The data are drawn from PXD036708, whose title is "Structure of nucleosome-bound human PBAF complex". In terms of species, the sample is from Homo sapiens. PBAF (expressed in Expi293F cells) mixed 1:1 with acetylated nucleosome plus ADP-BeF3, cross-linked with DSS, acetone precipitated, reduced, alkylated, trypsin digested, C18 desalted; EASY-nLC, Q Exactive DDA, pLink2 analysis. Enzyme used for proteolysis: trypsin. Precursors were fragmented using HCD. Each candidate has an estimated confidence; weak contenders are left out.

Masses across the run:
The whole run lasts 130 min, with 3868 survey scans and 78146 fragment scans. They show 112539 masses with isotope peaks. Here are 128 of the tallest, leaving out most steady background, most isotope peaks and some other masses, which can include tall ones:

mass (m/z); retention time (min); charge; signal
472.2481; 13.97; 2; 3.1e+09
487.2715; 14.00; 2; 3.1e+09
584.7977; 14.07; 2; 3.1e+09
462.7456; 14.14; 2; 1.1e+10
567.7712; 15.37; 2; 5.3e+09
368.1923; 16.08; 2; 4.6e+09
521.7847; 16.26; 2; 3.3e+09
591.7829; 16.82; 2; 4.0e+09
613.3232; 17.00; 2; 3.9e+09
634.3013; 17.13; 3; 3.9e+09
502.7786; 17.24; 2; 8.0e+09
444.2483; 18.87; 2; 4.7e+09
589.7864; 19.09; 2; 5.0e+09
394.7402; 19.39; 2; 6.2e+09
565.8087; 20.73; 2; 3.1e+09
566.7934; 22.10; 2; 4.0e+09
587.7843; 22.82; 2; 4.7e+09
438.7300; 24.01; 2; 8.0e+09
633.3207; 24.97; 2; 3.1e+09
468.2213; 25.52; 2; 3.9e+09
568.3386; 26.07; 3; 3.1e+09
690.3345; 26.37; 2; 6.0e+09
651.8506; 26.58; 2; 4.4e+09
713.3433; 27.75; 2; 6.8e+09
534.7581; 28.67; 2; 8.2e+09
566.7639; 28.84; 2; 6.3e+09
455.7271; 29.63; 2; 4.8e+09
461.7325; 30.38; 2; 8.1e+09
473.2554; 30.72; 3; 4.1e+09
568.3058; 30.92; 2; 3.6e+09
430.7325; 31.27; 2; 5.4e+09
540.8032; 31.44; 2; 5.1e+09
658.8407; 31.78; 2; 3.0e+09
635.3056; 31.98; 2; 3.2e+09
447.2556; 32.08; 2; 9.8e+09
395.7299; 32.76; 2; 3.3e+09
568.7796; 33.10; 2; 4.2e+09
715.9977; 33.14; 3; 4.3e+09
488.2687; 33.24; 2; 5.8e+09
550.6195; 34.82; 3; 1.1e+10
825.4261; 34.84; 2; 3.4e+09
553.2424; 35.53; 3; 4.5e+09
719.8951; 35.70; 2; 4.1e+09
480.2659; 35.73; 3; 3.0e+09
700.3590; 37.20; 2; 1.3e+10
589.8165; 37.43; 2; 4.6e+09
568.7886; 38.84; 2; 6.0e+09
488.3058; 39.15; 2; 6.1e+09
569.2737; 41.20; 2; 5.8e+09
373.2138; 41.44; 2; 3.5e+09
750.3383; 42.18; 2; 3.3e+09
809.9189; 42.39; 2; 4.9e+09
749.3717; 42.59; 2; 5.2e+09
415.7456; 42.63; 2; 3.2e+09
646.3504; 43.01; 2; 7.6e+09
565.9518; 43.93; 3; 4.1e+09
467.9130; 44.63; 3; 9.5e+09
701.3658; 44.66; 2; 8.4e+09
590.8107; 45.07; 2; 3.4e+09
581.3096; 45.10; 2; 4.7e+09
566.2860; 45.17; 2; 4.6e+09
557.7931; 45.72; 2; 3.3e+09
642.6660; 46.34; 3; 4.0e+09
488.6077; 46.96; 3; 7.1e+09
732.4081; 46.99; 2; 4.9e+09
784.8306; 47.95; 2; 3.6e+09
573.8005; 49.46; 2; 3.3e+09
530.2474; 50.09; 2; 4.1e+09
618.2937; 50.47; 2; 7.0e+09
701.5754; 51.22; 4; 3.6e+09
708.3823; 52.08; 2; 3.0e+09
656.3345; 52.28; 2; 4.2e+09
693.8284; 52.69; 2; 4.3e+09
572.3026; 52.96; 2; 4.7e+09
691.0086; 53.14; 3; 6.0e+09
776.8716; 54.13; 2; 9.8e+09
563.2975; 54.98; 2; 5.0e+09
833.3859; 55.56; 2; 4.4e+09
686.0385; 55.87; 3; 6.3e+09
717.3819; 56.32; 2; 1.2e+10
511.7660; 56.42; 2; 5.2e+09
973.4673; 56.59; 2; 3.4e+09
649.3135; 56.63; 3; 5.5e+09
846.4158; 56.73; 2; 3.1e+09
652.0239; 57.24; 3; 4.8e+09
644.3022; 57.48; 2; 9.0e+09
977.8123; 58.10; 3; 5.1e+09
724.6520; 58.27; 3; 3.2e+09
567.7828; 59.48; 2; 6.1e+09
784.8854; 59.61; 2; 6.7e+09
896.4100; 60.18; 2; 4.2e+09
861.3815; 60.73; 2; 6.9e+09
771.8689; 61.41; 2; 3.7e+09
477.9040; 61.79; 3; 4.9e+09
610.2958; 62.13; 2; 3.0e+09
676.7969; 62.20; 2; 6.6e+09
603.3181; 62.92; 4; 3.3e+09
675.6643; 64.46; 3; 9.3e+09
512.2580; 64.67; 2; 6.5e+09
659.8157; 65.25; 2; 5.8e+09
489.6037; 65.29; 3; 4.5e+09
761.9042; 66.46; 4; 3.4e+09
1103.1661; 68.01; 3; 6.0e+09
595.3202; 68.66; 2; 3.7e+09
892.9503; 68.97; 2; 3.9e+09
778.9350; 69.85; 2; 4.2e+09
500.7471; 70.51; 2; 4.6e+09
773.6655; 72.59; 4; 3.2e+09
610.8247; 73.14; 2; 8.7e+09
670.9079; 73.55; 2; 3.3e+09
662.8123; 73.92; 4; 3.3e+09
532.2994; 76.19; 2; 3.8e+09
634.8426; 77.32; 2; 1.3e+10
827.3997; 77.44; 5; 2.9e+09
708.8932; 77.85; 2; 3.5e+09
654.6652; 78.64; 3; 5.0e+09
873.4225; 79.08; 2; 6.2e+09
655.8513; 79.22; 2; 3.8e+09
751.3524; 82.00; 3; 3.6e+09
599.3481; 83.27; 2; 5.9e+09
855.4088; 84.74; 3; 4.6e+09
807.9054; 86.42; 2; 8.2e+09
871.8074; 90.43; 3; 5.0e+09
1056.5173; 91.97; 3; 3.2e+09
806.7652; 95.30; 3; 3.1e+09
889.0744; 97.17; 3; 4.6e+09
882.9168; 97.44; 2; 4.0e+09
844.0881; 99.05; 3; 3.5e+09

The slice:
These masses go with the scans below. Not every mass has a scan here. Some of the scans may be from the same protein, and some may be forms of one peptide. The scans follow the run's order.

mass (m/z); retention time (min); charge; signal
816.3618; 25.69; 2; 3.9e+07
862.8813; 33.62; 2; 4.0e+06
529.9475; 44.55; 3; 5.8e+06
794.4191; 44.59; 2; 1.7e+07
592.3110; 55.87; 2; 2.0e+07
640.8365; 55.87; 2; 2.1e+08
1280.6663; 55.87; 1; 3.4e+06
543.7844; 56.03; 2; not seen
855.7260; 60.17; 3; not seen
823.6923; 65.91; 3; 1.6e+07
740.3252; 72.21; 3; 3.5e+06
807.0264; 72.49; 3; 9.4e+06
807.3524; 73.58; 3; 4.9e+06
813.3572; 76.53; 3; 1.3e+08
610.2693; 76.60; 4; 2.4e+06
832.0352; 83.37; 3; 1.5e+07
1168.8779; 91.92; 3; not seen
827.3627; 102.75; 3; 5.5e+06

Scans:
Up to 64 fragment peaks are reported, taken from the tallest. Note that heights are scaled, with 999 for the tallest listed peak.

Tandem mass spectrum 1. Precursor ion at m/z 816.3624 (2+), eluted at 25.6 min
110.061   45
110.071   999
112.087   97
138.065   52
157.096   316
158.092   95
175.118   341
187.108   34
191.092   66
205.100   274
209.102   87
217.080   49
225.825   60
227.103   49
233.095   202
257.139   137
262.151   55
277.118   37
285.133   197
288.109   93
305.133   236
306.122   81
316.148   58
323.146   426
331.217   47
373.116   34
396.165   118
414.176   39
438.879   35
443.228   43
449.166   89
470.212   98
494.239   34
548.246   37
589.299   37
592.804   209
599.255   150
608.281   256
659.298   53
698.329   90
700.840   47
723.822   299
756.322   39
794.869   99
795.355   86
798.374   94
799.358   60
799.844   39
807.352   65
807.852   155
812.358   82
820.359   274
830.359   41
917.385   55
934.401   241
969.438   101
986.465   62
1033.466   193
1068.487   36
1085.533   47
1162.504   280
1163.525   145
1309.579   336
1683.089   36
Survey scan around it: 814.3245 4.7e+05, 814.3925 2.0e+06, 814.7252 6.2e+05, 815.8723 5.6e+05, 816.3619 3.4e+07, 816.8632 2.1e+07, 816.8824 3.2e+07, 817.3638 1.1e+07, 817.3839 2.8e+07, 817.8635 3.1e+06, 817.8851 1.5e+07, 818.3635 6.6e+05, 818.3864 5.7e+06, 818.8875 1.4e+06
Top hit: NAHFEVNPDC(cam)SVSR 99%
Protein: AT-rich interactive domain-containing protein 2 (ARID2, Q68CP9)
Interpreted peaks: 175.118 (y1 +R), 262.151 (y2 +S), 608.281 (y5 +C(cam)SV), 820.359 (y7 +PD), 934.401 (y8 +N), 1033.466 (y9 +V), 1162.504 (y10 +E), 1309.579 (y11 +F), 723.822 (y12 2+ +H), 323.146 (b3 +NAH), 470.212 (b4 +F), 599.255 (b5 +E), 698.329 (b6 +V), 812.358 (b7 +N), 917.385 (y8-NH3), 305.133 (b3-H2O), 306.122 (b3-NH3), 158.092 (a2), 807.352 (precursor-H2O 2+), 807.852 (precursor-NH3 2+), 187.108 (SV internal), 209.102 (AH internal), 257.139 (HF-CO internal), 277.118 (FE internal), 285.133 (HF internal), 373.116 (PDC(cam) internal), 396.165 (HFE-H2O internal), 414.176 (HFE internal), 110.071 (imm H), 112.087 (imm R-NH3)

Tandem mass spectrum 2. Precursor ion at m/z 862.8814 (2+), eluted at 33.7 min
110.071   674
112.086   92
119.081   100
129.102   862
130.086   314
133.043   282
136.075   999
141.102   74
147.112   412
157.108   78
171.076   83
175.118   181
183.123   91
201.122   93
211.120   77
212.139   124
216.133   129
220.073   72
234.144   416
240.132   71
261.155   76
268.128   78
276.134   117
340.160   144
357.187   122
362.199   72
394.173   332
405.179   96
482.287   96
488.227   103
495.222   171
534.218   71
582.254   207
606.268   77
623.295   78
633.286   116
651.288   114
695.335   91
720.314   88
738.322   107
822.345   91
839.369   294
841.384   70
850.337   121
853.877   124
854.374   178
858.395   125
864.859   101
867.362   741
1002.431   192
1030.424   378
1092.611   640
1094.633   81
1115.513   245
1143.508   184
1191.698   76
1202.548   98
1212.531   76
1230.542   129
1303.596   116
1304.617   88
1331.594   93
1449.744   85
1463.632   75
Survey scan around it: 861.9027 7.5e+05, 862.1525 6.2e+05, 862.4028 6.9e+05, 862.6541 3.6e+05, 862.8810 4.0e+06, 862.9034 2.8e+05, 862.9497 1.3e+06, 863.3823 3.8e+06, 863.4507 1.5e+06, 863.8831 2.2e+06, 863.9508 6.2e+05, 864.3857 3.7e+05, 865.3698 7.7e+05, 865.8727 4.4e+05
Top hit: RAEMYSEYLSTC(cam)SK 99%
Protein: AT-rich interactive domain-containing protein 2 (ARID2, Q68CP9)
Interpreted peaks: 147.112 (y1 +K), 234.144 (y2 +S), 394.173 (y3 +C(cam)), 495.222 (y4 +T), 582.254 (y5 +S), 695.335 (y6 +L), 858.395 (y7 +Y), 357.187 (b3 +RAE), 488.227 (b4 +M), 651.288 (b5 +Y), 738.322 (b6 +S), 867.362 (b7 +E), 1030.424 (b8 +Y), 1143.508 (b9 +L), 1230.542 (b10 +S), 1331.594 (b11 +T), 129.102 (y1-H2O), 130.086 (y1-NH3), 216.133 (y2-H2O), 211.120 (b2-NH3), 340.160 (b3-NH3), 720.314 (b6-H2O), 850.337 (b7-NH3), 1212.531 (b10-H2O), 623.295 (a5), 839.369 (a7), 1002.431 (a8), 1115.513 (a9), 1202.548 (a10), 1303.596 (a11), 853.877 (precursor-H2O 2+), 854.374 (precursor-NH3 2+), 201.122 (LS internal), 112.086 (imm R-NH3), 133.043 (imm C(cam)), 136.075 (imm Y)

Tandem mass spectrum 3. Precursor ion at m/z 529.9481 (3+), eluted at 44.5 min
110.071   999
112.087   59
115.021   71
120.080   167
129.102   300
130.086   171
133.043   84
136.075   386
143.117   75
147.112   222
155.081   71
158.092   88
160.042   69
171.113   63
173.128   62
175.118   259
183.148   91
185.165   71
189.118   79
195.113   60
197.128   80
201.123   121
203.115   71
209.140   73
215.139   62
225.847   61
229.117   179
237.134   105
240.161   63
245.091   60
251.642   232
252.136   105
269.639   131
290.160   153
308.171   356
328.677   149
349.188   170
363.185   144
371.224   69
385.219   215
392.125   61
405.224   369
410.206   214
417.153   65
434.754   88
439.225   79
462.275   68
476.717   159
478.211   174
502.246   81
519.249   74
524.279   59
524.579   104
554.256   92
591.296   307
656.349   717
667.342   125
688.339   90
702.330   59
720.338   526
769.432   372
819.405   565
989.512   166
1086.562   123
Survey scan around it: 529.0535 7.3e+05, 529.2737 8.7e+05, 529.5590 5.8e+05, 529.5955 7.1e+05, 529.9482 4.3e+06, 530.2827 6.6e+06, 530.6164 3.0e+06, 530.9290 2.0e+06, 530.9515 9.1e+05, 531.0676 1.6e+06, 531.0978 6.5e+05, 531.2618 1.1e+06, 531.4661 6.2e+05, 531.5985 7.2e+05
Top hit: HVAPPPGIVEIDSEK 99%
Protein: AT-rich interactive domain-containing protein 2 (ARID2, Q68CP9)
Interpreted peaks: 147.112 (y1 +K), 363.185 (y3 +SE), 478.211 (y4 +D), 591.296 (y5 +I), 720.338 (y6 +E), 819.405 (y7 +V), 410.206 (y7 2+), 989.512 (y9 +GI), 1086.562 (y10 +P), 237.134 (b2 +HV), 308.171 (b3 +A), 405.224 (b4 +P), 203.115 (b4 2+), 251.642 (b5 2+ +P), 656.349 (b7 +PG), 328.677 (b7 2+), 769.432 (b8 +I), 385.219 (b8 2+), 434.754 (b9 2+ +V), 129.102 (y1-H2O), 130.086 (y1-NH3), 702.330 (y6-H2O), 290.160 (b3-H2O), 209.140 (a2), 143.117 (VA-CO internal), 155.081 (PG internal), 171.113 (VA internal), 195.113 (PP internal), 201.123 (VE-CO internal), 229.117 (VE internal), 349.188 (PPPG internal), 110.071 (imm H)

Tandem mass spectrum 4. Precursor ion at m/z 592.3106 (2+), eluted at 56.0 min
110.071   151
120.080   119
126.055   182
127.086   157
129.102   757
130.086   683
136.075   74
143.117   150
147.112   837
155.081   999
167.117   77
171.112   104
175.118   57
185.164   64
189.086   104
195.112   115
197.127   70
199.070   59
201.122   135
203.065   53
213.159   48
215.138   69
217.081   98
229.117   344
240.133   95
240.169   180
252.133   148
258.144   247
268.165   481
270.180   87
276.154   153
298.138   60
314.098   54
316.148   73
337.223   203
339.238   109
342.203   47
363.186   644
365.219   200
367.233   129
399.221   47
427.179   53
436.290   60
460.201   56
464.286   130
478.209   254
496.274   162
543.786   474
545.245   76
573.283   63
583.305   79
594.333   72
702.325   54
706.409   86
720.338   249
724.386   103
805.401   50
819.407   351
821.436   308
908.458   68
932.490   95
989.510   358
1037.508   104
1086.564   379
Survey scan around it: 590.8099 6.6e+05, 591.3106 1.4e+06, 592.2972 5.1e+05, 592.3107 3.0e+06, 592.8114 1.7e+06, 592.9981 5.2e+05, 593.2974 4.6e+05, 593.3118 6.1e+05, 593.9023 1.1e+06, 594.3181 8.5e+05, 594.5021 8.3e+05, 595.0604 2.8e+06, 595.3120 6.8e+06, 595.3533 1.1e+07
Against scan 3, this peptide measures about 404.22 Da lighter. The peaks in common include scan 3's y1, y3, y4, y6, y7, y9 and y10. Moved by the same mass: scan 3's b7 to 252.133 (b3 here), b8 to 365.219 (b4 here).
Top hit: PPGIVEIDSEK 99%
Protein: AT-rich interactive domain-containing protein 2 (ARID2, Q68CP9)
Interpreted peaks: 147.112 (y1 +K), 276.154 (y2 +E), 363.186 (y3 +S), 478.209 (y4 +D), 720.338 (y6 +EI), 819.407 (y7 +V), 932.490 (y8 +I), 989.510 (y9 +G), 1086.564 (y10 +P), 543.786 (y10 2+), 195.112 (b2 +PP), 252.133 (b3 +G), 365.219 (b4 +I), 464.286 (b5 +V), 706.409 (b7 +EI), 821.436 (b8 +D), 1037.508 (b10 +SE), 129.102 (y1-H2O), 130.086 (y1-NH3), 258.144 (y2-H2O), 460.201 (y4-H2O), 573.283 (y5-H2O), 702.325 (y6-H2O), 167.117 (a2), 337.223 (a4), 436.290 (a5), 583.305 (precursor-H2O 2+), 127.086 (PG-CO internal), 143.117 (GI-CO internal), 155.081 (PG internal), 171.112 (GI internal), 185.164 (IV-CO internal), 189.086 (SE-CO internal), 199.070 (SE-H2O internal), 201.122 (VE-CO internal), 203.065 (DS internal), 213.159 (IV internal), 217.081 (SE internal), 229.117 (VE internal), 268.165 (PGI internal), 270.180 (GIV internal), 298.138 (IDS-H2O internal), 316.148 (IDS internal), 342.203 (IVE internal), 367.233 (PGIV internal), 399.221 (GIVE internal), 496.274 (PGIVE internal)

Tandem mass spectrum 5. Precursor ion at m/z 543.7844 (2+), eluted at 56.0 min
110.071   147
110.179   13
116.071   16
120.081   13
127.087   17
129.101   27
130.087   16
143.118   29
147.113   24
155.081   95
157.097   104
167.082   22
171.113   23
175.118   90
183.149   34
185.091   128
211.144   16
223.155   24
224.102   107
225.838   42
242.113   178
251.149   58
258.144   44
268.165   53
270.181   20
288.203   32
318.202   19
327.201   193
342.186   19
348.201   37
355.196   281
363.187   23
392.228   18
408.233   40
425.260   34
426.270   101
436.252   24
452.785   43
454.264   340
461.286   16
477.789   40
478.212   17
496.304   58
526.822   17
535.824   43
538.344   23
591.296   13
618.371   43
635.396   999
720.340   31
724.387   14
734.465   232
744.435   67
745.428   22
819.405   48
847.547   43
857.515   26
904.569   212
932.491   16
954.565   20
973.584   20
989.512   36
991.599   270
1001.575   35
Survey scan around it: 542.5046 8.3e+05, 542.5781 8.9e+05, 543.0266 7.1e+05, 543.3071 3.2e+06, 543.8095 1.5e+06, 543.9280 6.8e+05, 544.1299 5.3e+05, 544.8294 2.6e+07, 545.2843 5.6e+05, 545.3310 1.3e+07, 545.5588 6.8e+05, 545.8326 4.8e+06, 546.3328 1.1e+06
Against scan 4, this peptide measures about 97.05 Da lighter. Shared peaks include that scan's y1, y3, y4, y6, y7, y8 and y9. Moved by the same mass: that scan's b3 to 155.081 (b2 here), b4 to 268.165 (b3 here), b8 to 724.387 (b7 here).
Top hit: PGIVEIDSEK 90%
Protein: AT-rich interactive domain-containing protein 2 (ARID2, Q68CP9)
Interpreted peaks: 147.113 (y1 +K), 363.187 (y3 +SE), 478.212 (y4 +D), 591.296 (y5 +I), 720.340 (y6 +E), 819.405 (y7 +V), 932.491 (y8 +I), 989.512 (y9 +G), 155.081 (b2 +PG), 268.165 (b3 +I), 724.387 (b7), 129.101 (y1-H2O), 130.087 (y1-NH3), 258.144 (y2-H2O), 127.087 (a2)

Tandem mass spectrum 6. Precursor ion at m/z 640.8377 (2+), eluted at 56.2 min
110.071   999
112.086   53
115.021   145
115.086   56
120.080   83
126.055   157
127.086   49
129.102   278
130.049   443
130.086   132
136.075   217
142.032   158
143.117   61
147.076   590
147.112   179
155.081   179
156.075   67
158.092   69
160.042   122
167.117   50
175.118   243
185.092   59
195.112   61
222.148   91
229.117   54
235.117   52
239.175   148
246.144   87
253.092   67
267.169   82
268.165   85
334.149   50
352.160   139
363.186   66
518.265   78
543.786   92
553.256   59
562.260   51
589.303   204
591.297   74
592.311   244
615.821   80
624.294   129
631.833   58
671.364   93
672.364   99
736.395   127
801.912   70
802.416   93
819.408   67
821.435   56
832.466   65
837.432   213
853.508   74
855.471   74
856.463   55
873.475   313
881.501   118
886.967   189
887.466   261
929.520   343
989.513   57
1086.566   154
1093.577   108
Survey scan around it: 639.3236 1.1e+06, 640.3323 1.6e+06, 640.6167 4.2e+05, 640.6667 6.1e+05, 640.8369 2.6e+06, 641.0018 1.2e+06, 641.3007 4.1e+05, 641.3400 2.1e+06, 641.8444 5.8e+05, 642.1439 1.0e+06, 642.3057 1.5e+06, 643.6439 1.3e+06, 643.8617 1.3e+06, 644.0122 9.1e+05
Compared with scan 4, this peptide measures about 97.05 Da heavier. The peaks in common include that scan's b2, y1, y3, y7, y9, y10 and y10 2+.
Top hit: PPPGIVEIDSEK 99%
Protein: AT-rich interactive domain-containing protein 2 (ARID2, Q68CP9)
Interpreted peaks: 147.112 (y1 +K), 363.186 (y3 +SE), 591.297 (y5 +ID), 819.408 (y7 +VE), 989.513 (y9 +GI), 1086.566 (y10 +P), 543.786 (y10 2+), 592.311 (y11 2+ +P), 195.112 (b2 +PP), 129.102 (y1-H2O), 130.086 (y1-NH3), 352.160 (y6-NH3 2+), 672.364 (b7-H2O), 167.117 (a2), 631.833 (precursor-H2O 2+)

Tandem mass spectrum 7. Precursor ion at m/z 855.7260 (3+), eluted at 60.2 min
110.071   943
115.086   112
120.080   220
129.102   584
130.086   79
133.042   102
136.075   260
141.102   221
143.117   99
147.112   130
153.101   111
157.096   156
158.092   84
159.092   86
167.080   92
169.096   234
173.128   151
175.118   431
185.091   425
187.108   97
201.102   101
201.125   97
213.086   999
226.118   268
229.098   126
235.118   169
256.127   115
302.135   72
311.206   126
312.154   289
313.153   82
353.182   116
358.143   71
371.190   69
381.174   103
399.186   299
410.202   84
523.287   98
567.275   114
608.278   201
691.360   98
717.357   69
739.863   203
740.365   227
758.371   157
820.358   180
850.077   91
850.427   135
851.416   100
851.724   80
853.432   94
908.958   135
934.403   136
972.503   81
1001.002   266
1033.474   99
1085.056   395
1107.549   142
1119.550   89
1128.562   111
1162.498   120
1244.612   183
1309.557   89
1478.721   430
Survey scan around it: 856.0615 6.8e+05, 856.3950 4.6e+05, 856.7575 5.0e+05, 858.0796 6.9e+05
Against scan 1, this peptide measures about 933.45 Da heavier. The peaks in common include scan 1's y1, y5, y7, y8, y9 and y10.
Top hit: KFAC(cam)QWLNAHFEVNPDC(cam)SVSR 90%
Protein: AT-rich interactive domain-containing protein 2 (ARID2, Q68CP9)
Interpreted peaks: 175.118 (y1 +R), 608.278 (y5), 820.358 (y7 +PD), 934.403 (y8 +N), 1033.474 (y9 +V), 1162.498 (y10 +E), 1119.550 (b9), 158.092 (y1-NH3), 110.071 (imm H), 120.080 (imm F), 133.042 (imm C(cam)), 159.092 (imm W)

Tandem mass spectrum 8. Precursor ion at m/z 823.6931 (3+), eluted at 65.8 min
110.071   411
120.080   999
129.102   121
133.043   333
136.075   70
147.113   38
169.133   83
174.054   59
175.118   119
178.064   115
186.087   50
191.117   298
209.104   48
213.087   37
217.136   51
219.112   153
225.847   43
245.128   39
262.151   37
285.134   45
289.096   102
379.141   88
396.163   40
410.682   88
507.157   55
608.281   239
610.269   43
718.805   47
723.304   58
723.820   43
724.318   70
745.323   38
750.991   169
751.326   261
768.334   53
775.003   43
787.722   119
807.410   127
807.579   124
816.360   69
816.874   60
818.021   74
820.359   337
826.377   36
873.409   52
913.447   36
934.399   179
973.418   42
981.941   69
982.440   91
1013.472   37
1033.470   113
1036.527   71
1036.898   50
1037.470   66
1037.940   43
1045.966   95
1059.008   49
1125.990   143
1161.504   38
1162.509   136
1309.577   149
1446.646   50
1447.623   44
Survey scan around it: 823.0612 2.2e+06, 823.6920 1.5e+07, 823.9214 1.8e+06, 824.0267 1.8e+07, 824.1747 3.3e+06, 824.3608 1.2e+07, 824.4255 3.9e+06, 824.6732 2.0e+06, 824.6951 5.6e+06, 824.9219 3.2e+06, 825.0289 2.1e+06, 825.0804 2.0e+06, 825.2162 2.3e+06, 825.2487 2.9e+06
Against scan 7, the neutral mass is about 96.10 Da lighter. Shared peaks include scan 7's y1, y5, y7, y8, y9 and y10.
Top hit: FAC(cam)QW(diox)LNAHFEVNPDC(cam)SVSR 85%
Protein: AT-rich interactive domain-containing protein 2 (ARID2, Q68CP9)
Interpreted peaks: 175.118 (y1 +R), 262.151 (y2 +S), 608.281 (y5 +C(cam)SV), 723.304 (y6 +D), 820.359 (y7 +P), 410.682 (y7 2+), 934.399 (y8 +N), 1033.470 (y9 +V), 1162.509 (y10 +E), 1309.577 (y11 +F), 1446.646 (y12 +H), 723.820 (y12 2+), 816.360 (y14 2+ +NA), 981.941 (y16 2+ +W(diox)L), 1045.966 (y17 2+ +Q), 1125.990 (y18 2+ +C(cam)), 750.991 (y18 3+), 1161.504 (y19 2+ +A), 219.112 (b2 +FA), 379.141 (b3 +C(cam)), 718.805 (b11 2+), 768.334 (b12 2+ +V), 245.128 (y2-NH3), 973.418 (y16-NH3 2+), 1037.470 (y17-NH3 2+), 191.117 (a2), 818.021 (precursor-NH3 3+), 186.087 (NA internal), 209.104 (AH internal), 213.087 (PD internal), 285.134 (HF internal), 289.096 (C(cam)Q internal), 110.071 (imm H), 120.080 (imm F), 133.043 (imm C(cam)), 724.318 (y12 2+ iso1), 751.326 (y18 3+ iso1), 982.440 (y16 2+ iso1)

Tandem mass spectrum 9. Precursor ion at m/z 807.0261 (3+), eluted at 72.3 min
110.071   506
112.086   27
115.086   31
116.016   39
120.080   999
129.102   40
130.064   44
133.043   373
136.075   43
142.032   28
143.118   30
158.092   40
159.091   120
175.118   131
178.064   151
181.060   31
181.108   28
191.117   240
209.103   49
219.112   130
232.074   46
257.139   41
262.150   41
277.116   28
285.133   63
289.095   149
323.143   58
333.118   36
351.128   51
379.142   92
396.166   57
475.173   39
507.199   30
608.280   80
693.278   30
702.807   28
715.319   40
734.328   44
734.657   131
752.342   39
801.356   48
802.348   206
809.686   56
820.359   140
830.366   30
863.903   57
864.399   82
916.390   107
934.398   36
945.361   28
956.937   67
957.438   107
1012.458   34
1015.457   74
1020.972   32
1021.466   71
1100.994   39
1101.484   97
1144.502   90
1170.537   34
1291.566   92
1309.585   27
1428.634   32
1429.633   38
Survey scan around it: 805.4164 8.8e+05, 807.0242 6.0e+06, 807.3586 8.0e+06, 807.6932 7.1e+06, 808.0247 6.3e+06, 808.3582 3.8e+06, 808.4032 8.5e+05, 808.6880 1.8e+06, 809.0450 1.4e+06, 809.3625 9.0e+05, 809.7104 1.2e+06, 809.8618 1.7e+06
Compared with scan 8, this peptide measures about 50.00 Da lighter. Shared peaks include scan 8's b2, b3, y1, y2 and y5. Shifted by that mass, divided by the ion's charge: that scan's y16 2+ to 956.937, y17 2+ to 1020.972, y18 3+ to 734.328.
Top hit: FAC(cam)QWLNAHFEVNPD(-h2o)C(cam)SVSR 75%
Protein: AT-rich interactive domain-containing protein 2 (ARID2, Q68CP9), if the peptide is right
Interpreted peaks: 175.118 (y1 +R), 262.150 (y2 +S), 608.280 (y5 +C(cam)SV), 802.348 (y7 +PD(-h2o)), 916.390 (y8 +N), 1015.457 (y9 +V), 1144.502 (y10 +E), 1291.566 (y11 +F), 1428.634 (y12 +H), 863.903 (y15 2+ +LNA), 956.937 (y16 2+ +W), 1020.972 (y17 2+ +Q), 734.328 (y18 3+ +C(cam)), 219.112 (b2 +FA), 379.142 (b3 +C(cam)), 507.199 (b4 +Q), 693.278 (b5 +W), 702.807 (b11 2+), 752.342 (b12 2+ +V), 158.092 (y1-NH3), 1012.458 (y17-NH3 2+), 191.117 (a2), 801.356 (precursor-NH3 3+), 181.108 (AH-CO internal), 209.103 (AH internal), 232.074 (AC(cam) internal), 257.139 (HF-CO internal), 277.116 (FE internal), 285.133 (HF internal), 289.095 (C(cam)Q internal), 323.143 (NAH internal), 475.173 (C(cam)QW internal), 110.071 (imm H), 112.086 (imm R-NH3), 120.080 (imm F), 133.043 (imm C(cam)), 159.091 (imm W), 864.399 (y15 2+ iso1), 957.438 (y16 2+ iso1), 1021.466 (y17 2+ iso1), 1429.633 (y12 iso1)

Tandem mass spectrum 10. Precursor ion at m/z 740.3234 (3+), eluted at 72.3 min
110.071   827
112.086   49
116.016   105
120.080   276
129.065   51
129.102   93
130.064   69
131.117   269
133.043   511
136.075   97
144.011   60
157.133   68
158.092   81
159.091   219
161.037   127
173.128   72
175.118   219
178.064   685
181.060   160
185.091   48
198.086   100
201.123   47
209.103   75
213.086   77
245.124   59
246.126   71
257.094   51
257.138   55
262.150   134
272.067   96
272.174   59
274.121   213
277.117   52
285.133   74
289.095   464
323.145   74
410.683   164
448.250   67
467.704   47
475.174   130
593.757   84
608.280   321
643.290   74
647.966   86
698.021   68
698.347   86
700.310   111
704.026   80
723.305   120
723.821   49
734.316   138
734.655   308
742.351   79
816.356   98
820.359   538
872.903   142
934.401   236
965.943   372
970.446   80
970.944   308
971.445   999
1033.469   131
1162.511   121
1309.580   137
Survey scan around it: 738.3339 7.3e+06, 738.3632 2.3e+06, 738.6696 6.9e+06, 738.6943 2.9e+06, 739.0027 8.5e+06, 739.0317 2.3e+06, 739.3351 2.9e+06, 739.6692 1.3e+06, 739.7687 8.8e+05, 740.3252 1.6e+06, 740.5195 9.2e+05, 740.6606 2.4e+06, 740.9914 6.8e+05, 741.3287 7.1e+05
Compared with scan 7, the neutral mass is about 346.21 Da lighter. The peaks in common include scan 7's y1, y5, y7, y8, y9 and y10.
Top hit: C(cam)QWLNAHFEVNPDC(cam)SVSR 99%
Protein: AT-rich interactive domain-containing protein 2 (ARID2, Q68CP9)
Interpreted peaks: 175.118 (y1 +R), 262.150 (y2 +S), 448.250 (y4 +SV), 608.280 (y5 +C(cam)), 723.305 (y6 +D), 820.359 (y7 +P), 410.683 (y7 2+), 934.401 (y8 +N), 467.704 (y8 2+), 1033.469 (y9 +V), 1162.511 (y10 +E), 1309.580 (y11 +F), 723.821 (y12 2+ +H), 816.356 (y14 2+ +NA), 872.903 (y15 2+ +L), 965.943 (y16 2+ +W), 289.095 (b2 +C(cam)Q), 475.174 (b3 +W), 593.757 (b9 2+), 643.290 (b10 2+ +V), 700.310 (b11 2+ +N), 158.092 (y1-NH3), 245.124 (y2-NH3), 272.067 (b2-NH3), 133.043 (a1), 734.316 (precursor-H2O 3+), 734.655 (precursor-NH3 3+), 185.091 (PD-CO internal), 209.103 (AH internal), 213.086 (PD internal), 257.138 (HF-CO internal), 277.117 (FE internal), 285.133 (HF internal), 323.145 (NAH internal), 110.071 (imm H), 112.086 (imm R-NH3), 120.080 (imm F), 159.091 (imm W)

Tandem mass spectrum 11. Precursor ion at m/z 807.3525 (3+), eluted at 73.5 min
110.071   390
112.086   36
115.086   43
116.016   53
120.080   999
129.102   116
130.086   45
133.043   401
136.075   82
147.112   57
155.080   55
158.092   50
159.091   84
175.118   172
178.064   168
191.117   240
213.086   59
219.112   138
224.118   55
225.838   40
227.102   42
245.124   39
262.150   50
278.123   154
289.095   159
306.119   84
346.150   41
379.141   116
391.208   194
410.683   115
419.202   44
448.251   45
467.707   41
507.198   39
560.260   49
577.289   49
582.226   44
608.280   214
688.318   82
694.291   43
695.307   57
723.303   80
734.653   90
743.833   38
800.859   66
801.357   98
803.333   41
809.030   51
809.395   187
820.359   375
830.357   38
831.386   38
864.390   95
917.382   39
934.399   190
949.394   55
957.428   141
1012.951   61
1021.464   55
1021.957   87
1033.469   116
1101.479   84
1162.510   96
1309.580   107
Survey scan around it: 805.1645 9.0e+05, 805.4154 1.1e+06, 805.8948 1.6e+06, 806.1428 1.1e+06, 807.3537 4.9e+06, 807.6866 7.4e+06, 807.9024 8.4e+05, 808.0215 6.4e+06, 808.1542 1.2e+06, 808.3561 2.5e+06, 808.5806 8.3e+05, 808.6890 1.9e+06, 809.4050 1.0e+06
Relative to scan 8, the neutral mass is about 49.02 Da lighter. Recurring here: scan 8's y5, y6, y7, y7 2+, y8, y9, y10 and y11. Shifted by that mass, divided by the ion's charge: that scan's b11 2+ to 694.291, b12 2+ to 743.833, y16 2+ to 957.428, y17 2+ to 1021.464, y18 2+ to 1101.479.
Top hit: FAC(cam)QWLN(-nh3)AHFEVNPDC(cam)SVSR 70%
Protein: AT-rich interactive domain-containing protein 2 (ARID2, Q68CP9), if the peptide is right
Interpreted peaks: 175.118 (y1 +R), 262.150 (y2 +S), 448.251 (y4 +SV), 608.280 (y5 +C(cam)), 723.303 (y6 +D), 820.359 (y7 +P), 410.683 (y7 2+), 934.399 (y8 +N), 467.707 (y8 2+), 1033.469 (y9 +V), 1162.510 (y10 +E), 1309.580 (y11 +F), 864.390 (y15 2+), 957.428 (y16 2+ +W), 1021.464 (y17 2+ +Q), 1101.479 (y18 2+ +C(cam)), 734.653 (y18 3+), 219.112 (b2 +FA), 379.141 (b3 +C(cam)), 507.198 (b4 +Q), 694.291 (b11 2+), 743.833 (b12 2+ +V), 800.859 (b13 2+ +N), 158.092 (y1-NH3), 245.124 (y2-NH3), 803.333 (y7-NH3), 917.382 (y8-NH3), 1012.951 (y17-NH3 2+), 191.117 (a2), 801.357 (precursor-H2O 3+), 213.086 (PD internal), 289.095 (C(cam)Q internal), 306.119 (N(-nh3)AH internal), 419.202 (LN(-nh3)AH internal), 110.071 (imm H), 112.086 (imm R-NH3), 120.080 (imm F), 133.043 (imm C(cam)), 159.091 (imm W), 1021.957 (y17 2+ iso1)

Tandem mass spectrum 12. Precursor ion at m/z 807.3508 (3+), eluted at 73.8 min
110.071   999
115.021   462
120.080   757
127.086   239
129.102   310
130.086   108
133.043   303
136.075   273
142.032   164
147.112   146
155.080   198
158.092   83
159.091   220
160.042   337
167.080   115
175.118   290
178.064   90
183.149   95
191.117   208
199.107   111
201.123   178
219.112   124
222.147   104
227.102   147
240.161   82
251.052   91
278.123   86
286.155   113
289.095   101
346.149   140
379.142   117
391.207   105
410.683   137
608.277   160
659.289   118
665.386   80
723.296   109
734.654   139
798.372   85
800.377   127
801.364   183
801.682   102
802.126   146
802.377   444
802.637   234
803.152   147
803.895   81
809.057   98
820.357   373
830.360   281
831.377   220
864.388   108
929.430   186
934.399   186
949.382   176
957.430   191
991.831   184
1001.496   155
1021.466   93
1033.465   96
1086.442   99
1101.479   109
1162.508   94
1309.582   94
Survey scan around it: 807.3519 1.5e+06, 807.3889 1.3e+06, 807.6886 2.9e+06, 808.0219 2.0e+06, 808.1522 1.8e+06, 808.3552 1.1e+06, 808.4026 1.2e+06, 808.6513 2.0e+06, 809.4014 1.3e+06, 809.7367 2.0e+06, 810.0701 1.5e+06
Against scan 8, this peptide measures about 49.03 Da lighter. Shared peaks include scan 8's y5, y6, y7, y7 2+, y8, y9, y10 and y11. Shifted by that mass, divided by the ion's charge: that scan's y16 2+ to 957.430, y17 2+ to 1021.466, y18 2+ to 1101.479, y18 3+ to 734.654.
Top hit: FAC(cam)QWLN(-nh3)AHFEVNPDC(cam)SVSR 70%
Protein: AT-rich interactive domain-containing protein 2 (ARID2, Q68CP9), if the peptide is right
Interpreted peaks: 175.118 (y1 +R), 608.277 (y5), 723.296 (y6 +D), 820.357 (y7 +P), 410.683 (y7 2+), 934.399 (y8 +N), 1033.465 (y9 +V), 1162.508 (y10 +E), 1309.582 (y11 +F), 864.388 (y15 2+), 957.430 (y16 2+ +W), 1021.466 (y17 2+ +Q), 1101.479 (y18 2+ +C(cam)), 734.654 (y18 3+), 219.112 (b2 +FA), 379.142 (b3 +C(cam)), 158.092 (y1-NH3), 191.117 (a2), 801.682 (precursor-NH3 3+), 289.095 (C(cam)Q internal), 110.071 (imm H), 120.080 (imm F), 133.043 (imm C(cam)), 159.091 (imm W)

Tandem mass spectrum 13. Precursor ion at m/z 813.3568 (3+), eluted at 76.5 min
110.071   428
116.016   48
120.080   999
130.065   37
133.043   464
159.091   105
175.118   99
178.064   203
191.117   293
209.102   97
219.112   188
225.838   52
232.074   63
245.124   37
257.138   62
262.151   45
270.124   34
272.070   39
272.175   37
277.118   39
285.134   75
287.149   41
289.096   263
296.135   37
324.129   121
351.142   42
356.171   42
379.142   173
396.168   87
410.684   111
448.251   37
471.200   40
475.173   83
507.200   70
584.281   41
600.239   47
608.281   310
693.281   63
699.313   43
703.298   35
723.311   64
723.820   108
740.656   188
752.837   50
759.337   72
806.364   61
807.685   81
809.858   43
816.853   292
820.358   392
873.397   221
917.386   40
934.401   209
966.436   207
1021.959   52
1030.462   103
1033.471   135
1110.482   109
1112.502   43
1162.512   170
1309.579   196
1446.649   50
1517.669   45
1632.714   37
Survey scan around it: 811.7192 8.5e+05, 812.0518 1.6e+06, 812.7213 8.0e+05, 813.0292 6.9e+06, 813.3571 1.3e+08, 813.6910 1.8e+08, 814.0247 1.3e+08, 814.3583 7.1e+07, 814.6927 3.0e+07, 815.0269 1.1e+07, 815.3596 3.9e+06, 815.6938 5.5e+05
Against scan 8, the neutral mass is about 31.01 Da lighter. Recurring here: scan 8's y7, y7 2+, y8, y9, y10, y11, y12 and y12 2+. Moved by the same mass, divided by the ion's charge: scan 8's b11 2+ to 703.298, b12 2+ to 752.837, y16 2+ to 966.436, y17 2+ to 1030.462, y18 2+ to 1110.482.
Top hit: FAC(cam)QWLN(deam)AHFEVNPDC(cam)SVSR 99%
Protein: AT-rich interactive domain-containing protein 2 (ARID2, Q68CP9)
Interpreted peaks: 175.118 (y1 +R), 262.151 (y2 +S), 448.251 (y4 +SV), 608.281 (y5 +C(cam)), 723.311 (y6 +D), 820.358 (y7 +P), 410.684 (y7 2+), 934.401 (y8 +N), 1033.471 (y9 +V), 1162.512 (y10 +E), 1309.579 (y11 +F), 1446.649 (y12 +H), 723.820 (y12 2+), 1517.669 (y13 +A), 759.337 (y13 2+), 1632.714 (y14 +N(deam)), 816.853 (y14 2+), 873.397 (y15 2+ +L), 966.436 (y16 2+ +W), 1030.462 (y17 2+ +Q), 1110.482 (y18 2+ +C(cam)), 740.656 (y18 3+), 219.112 (b2 +FA), 379.142 (b3 +C(cam)), 507.200 (b4 +Q), 693.281 (b5 +W), 806.364 (b6 +L), 703.298 (b11 2+), 752.837 (b12 2+ +V), 809.858 (b13 2+ +N), 245.124 (y2-NH3), 1021.959 (y17-NH3 2+), 191.117 (a2), 807.685 (precursor-NH3 3+), 209.102 (AH internal), 232.074 (AC(cam) internal), 257.138 (HF-CO internal), 277.118 (FE internal), 285.134 (HF internal), 289.096 (C(cam)Q internal), 324.129 (N(deam)AH internal), 356.171 (AHF internal), 471.200 (N(deam)AHF internal), 475.173 (C(cam)QW internal), 110.071 (imm H), 120.080 (imm F), 133.043 (imm C(cam)), 159.091 (imm W)

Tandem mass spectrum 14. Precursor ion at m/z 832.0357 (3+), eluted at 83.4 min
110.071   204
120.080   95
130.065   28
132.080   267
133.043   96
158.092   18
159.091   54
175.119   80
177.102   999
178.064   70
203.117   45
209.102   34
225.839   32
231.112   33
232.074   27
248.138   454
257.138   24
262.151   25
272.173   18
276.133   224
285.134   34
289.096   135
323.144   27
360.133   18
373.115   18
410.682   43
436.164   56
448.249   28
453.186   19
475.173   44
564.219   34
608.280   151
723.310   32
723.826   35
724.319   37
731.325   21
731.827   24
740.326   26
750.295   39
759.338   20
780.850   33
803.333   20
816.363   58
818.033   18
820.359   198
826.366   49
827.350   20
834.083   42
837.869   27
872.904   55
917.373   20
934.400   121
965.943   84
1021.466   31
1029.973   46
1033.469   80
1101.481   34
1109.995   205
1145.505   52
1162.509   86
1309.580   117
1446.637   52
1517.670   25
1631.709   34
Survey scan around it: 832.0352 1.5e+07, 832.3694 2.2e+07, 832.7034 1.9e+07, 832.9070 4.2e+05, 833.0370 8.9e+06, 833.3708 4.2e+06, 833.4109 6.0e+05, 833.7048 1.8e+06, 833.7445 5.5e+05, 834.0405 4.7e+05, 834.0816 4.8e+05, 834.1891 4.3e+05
Against scan 8, this peptide measures about 25.03 Da heavier. Shared peaks include scan 8's y7 2+, y8, y9, y10, y11, y12, y12 2+ and y14 2+. Shifted by that mass, divided by the ion's charge: that scan's b11 2+ to 731.325, b12 2+ to 780.850.
Top hit: (cam)-FAC(cam)QWLNAHFEVNPDC(cam)SVSR 70%
Protein: AT-rich interactive domain-containing protein 2 (ARID2, Q68CP9), if the peptide is right
Interpreted peaks: 175.119 (y1 +R), 262.151 (y2 +S), 448.249 (y4 +SV), 608.280 (y5 +C(cam)), 723.310 (y6 +D), 820.359 (y7 +P), 410.682 (y7 2+), 934.400 (y8 +N), 1033.469 (y9 +V), 1162.509 (y10 +E), 1309.580 (y11 +F), 1446.637 (y12 +H), 723.826 (y12 2+), 1517.670 (y13 +A), 759.338 (y13 2+), 1631.709 (y14 +N), 816.363 (y14 2+), 872.904 (y15 2+ +L), 965.943 (y16 2+ +W), 1029.973 (y17 2+ +Q), 1109.995 (y18 2+ +C(cam)), 740.326 (y18 3+), 1145.505 (y19 2+ +A), 276.133 (b2 +(cam)-FA), 436.164 (b3 +C(cam)), 564.219 (b4 +Q), 750.295 (b5 +W), 731.325 (b11 2+), 780.850 (b12 2+ +V), 837.869 (b13 2+ +N), 158.092 (y1-NH3), 803.333 (y7-NH3), 917.373 (y8-NH3), 1021.466 (y17-NH3 2+), 1101.481 (y18-NH3 2+), 177.102 (a1), 248.138 (a2), 826.366 (precursor-NH3 3+), 209.102 (AH internal), 232.074 (AC(cam) internal), 257.138 (HF-CO internal), 285.134 (HF internal), 289.096 (C(cam)Q internal), 323.144 (NAH internal), 360.133 (AC(cam)Q internal), 373.115 (PDC(cam) internal), 475.173 (C(cam)QW internal), 110.071 (imm H), 120.080 (imm F), 133.043 (imm C(cam)), 159.091 (imm W), 731.827 (b11 2+ iso1)

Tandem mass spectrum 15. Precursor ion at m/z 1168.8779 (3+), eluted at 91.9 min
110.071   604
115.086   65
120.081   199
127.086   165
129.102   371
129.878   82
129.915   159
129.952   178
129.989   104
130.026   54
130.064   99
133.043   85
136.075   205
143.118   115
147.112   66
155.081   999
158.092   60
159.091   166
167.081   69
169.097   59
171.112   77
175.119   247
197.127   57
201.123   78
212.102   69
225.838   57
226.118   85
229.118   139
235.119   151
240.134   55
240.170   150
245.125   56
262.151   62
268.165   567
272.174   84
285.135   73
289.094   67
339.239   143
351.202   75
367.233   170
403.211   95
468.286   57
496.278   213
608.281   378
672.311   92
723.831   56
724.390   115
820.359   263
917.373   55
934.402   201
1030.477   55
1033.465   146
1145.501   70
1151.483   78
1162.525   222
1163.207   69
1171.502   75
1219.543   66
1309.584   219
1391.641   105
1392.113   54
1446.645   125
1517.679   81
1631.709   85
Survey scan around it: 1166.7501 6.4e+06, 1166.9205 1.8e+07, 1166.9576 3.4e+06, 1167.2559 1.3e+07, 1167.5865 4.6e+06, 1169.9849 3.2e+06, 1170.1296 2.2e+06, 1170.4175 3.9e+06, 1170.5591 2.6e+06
Relative to scan 7, this peptide measures about 939.46 Da heavier. Shared peaks include scan 7's y1, y5, y7, y8 and y9.
Top hit: PGIVEIDSEKFAC(cam)QWLNAHFEVNPDC(cam)SVSR 99%
Protein: AT-rich interactive domain-containing protein 2 (ARID2, Q68CP9)
Interpreted peaks: 175.119 (y1 +R), 262.151 (y2 +S), 608.281 (y5 +C(cam)SV), 820.359 (y7 +PD), 934.402 (y8 +N), 1033.465 (y9 +V), 1162.525 (y10 +E), 1309.584 (y11 +F), 1446.645 (y12 +H), 723.831 (y12 2+), 1517.679 (y13 +A), 1631.709 (y14 +N), 1145.501 (y19 2+), 155.081 (b2 +PG), 268.165 (b3 +I), 367.233 (b4 +V), 496.278 (b5 +E), 724.390 (b7 +ID), 158.092 (y1-NH3), 245.125 (y2-NH3), 917.373 (y8-NH3), 127.086 (a2), 240.170 (a3), 339.239 (a4), 1163.207 (precursor-NH3 3+), 143.118 (GI-CO internal), 171.112 (GI internal), 201.123 (VE-CO internal), 212.102 (NP internal), 229.118 (VE internal), 285.135 (HF internal), 289.094 (C(cam)Q internal), 110.071 (imm H), 120.081 (imm F), 133.043 (imm C(cam)), 159.091 (imm W)

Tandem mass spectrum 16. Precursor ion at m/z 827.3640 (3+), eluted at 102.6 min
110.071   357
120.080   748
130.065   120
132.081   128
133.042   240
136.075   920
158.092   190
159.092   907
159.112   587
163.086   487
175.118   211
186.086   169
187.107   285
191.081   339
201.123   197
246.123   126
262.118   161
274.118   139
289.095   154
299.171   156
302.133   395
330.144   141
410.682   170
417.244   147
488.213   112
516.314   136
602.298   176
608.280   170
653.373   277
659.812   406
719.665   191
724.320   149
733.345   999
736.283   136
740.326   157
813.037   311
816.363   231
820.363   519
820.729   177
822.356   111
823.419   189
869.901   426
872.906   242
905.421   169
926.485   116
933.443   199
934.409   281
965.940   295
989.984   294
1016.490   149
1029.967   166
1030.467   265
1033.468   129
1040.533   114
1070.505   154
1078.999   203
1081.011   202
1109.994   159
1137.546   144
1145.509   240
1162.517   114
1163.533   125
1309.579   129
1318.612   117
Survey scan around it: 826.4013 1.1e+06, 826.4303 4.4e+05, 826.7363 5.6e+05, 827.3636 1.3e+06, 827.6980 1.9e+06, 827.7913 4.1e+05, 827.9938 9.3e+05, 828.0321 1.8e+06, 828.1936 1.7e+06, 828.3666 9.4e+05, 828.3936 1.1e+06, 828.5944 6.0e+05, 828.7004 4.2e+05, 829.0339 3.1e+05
Against scan 8, this peptide measures about 11.01 Da heavier. Shared peaks include that scan's y5, y7, y7 2+, y8, y9, y10, y11 and y14 2+. Shifted by that mass, divided by the ion's charge: scan 8's b11 2+ to 724.320.
Top hit: (carb)-FAC(cam)QWLNAHFEVNPDC(cam)SVSR 85%
Protein: AT-rich interactive domain-containing protein 2 (ARID2, Q68CP9)
Interpreted peaks: 175.118 (y1 +R), 608.280 (y5), 820.363 (y7 +PD), 410.682 (y7 2+), 934.409 (y8 +N), 1033.468 (y9 +V), 1162.517 (y10 +E), 1309.579 (y11 +F), 816.363 (y14 2+ +NAH), 872.906 (y15 2+ +L), 965.940 (y16 2+ +W), 1029.967 (y17 2+ +Q), 740.326 (y18 3+ +C(cam)), 1145.509 (y19 2+ +A), 191.081 (b1 +(carb)-F), 262.118 (b2 +A), 736.283 (b5 +C(cam)QW), 724.320 (b11 2+), 158.092 (y1-NH3), 822.356 (b13-NH3 2+), 163.086 (a1), 159.112 (SV-CO internal), 186.086 (NA internal), 187.107 (SV internal), 289.095 (C(cam)Q internal), 299.171 (LNA internal), 110.071 (imm H), 120.080 (imm F), 133.042 (imm C(cam)), 159.092 (imm W), 1030.467 (y17 2+ iso1)

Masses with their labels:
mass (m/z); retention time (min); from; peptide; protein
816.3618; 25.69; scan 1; NAHFEVNPDC(cam)SVSR; ARID2
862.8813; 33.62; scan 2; RAEMYSEYLSTC(cam)SK; ARID2
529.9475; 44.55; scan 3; HVAPPPGIVEIDSEK; ARID2
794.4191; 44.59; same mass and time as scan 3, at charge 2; HVAPPPGIVEIDSEK; ARID2
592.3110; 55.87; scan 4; PPGIVEIDSEK; ARID2
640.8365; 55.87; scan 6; PPPGIVEIDSEK; ARID2
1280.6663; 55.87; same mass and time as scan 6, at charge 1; PPPGIVEIDSEK; ARID2
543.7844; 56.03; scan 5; PGIVEIDSEK; ARID2
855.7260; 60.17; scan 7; KFAC(cam)QWLNAHFEVNPDC(cam)SVSR; ARID2
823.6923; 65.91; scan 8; FAC(cam)QW(diox)LNAHFEVNPDC(cam)SVSR; ARID2
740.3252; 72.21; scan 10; C(cam)QWLNAHFEVNPDC(cam)SVSR; ARID2
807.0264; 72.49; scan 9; FAC(cam)QWLNAHFEVNPD(-h2o)C(cam)SVSR (uncertain); ARID2, if the peptide is right
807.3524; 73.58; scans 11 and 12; FAC(cam)QWLN(-nh3)AHFEVNPDC(cam)SVSR (uncertain); ARID2, if the peptide is right
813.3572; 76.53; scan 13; FAC(cam)QWLN(deam)AHFEVNPDC(cam)SVSR; ARID2
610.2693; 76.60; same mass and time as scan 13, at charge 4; FAC(cam)QWLN(deam)AHFEVNPDC(cam)SVSR; ARID2
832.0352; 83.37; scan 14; (cam)-FAC(cam)QWLNAHFEVNPDC(cam)SVSR (uncertain); ARID2, if the peptide is right
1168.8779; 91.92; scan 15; PGIVEIDSEKFAC(cam)QWLNAHFEVNPDC(cam)SVSR; ARID2
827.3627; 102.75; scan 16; (carb)-FAC(cam)QWLNAHFEVNPDC(cam)SVSR; ARID2

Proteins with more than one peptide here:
- Scans 1, 2, 3, 4, 5, 6, 7, 8, 10, 13, 15 and 16: 10 peptides of AT-rich interactive domain-containing protein 2 (ARID2, Q68CP9). These scans cover residues 508-555 of its 1835 residues. Scans 9, 11, 12 and 14 may belong here too.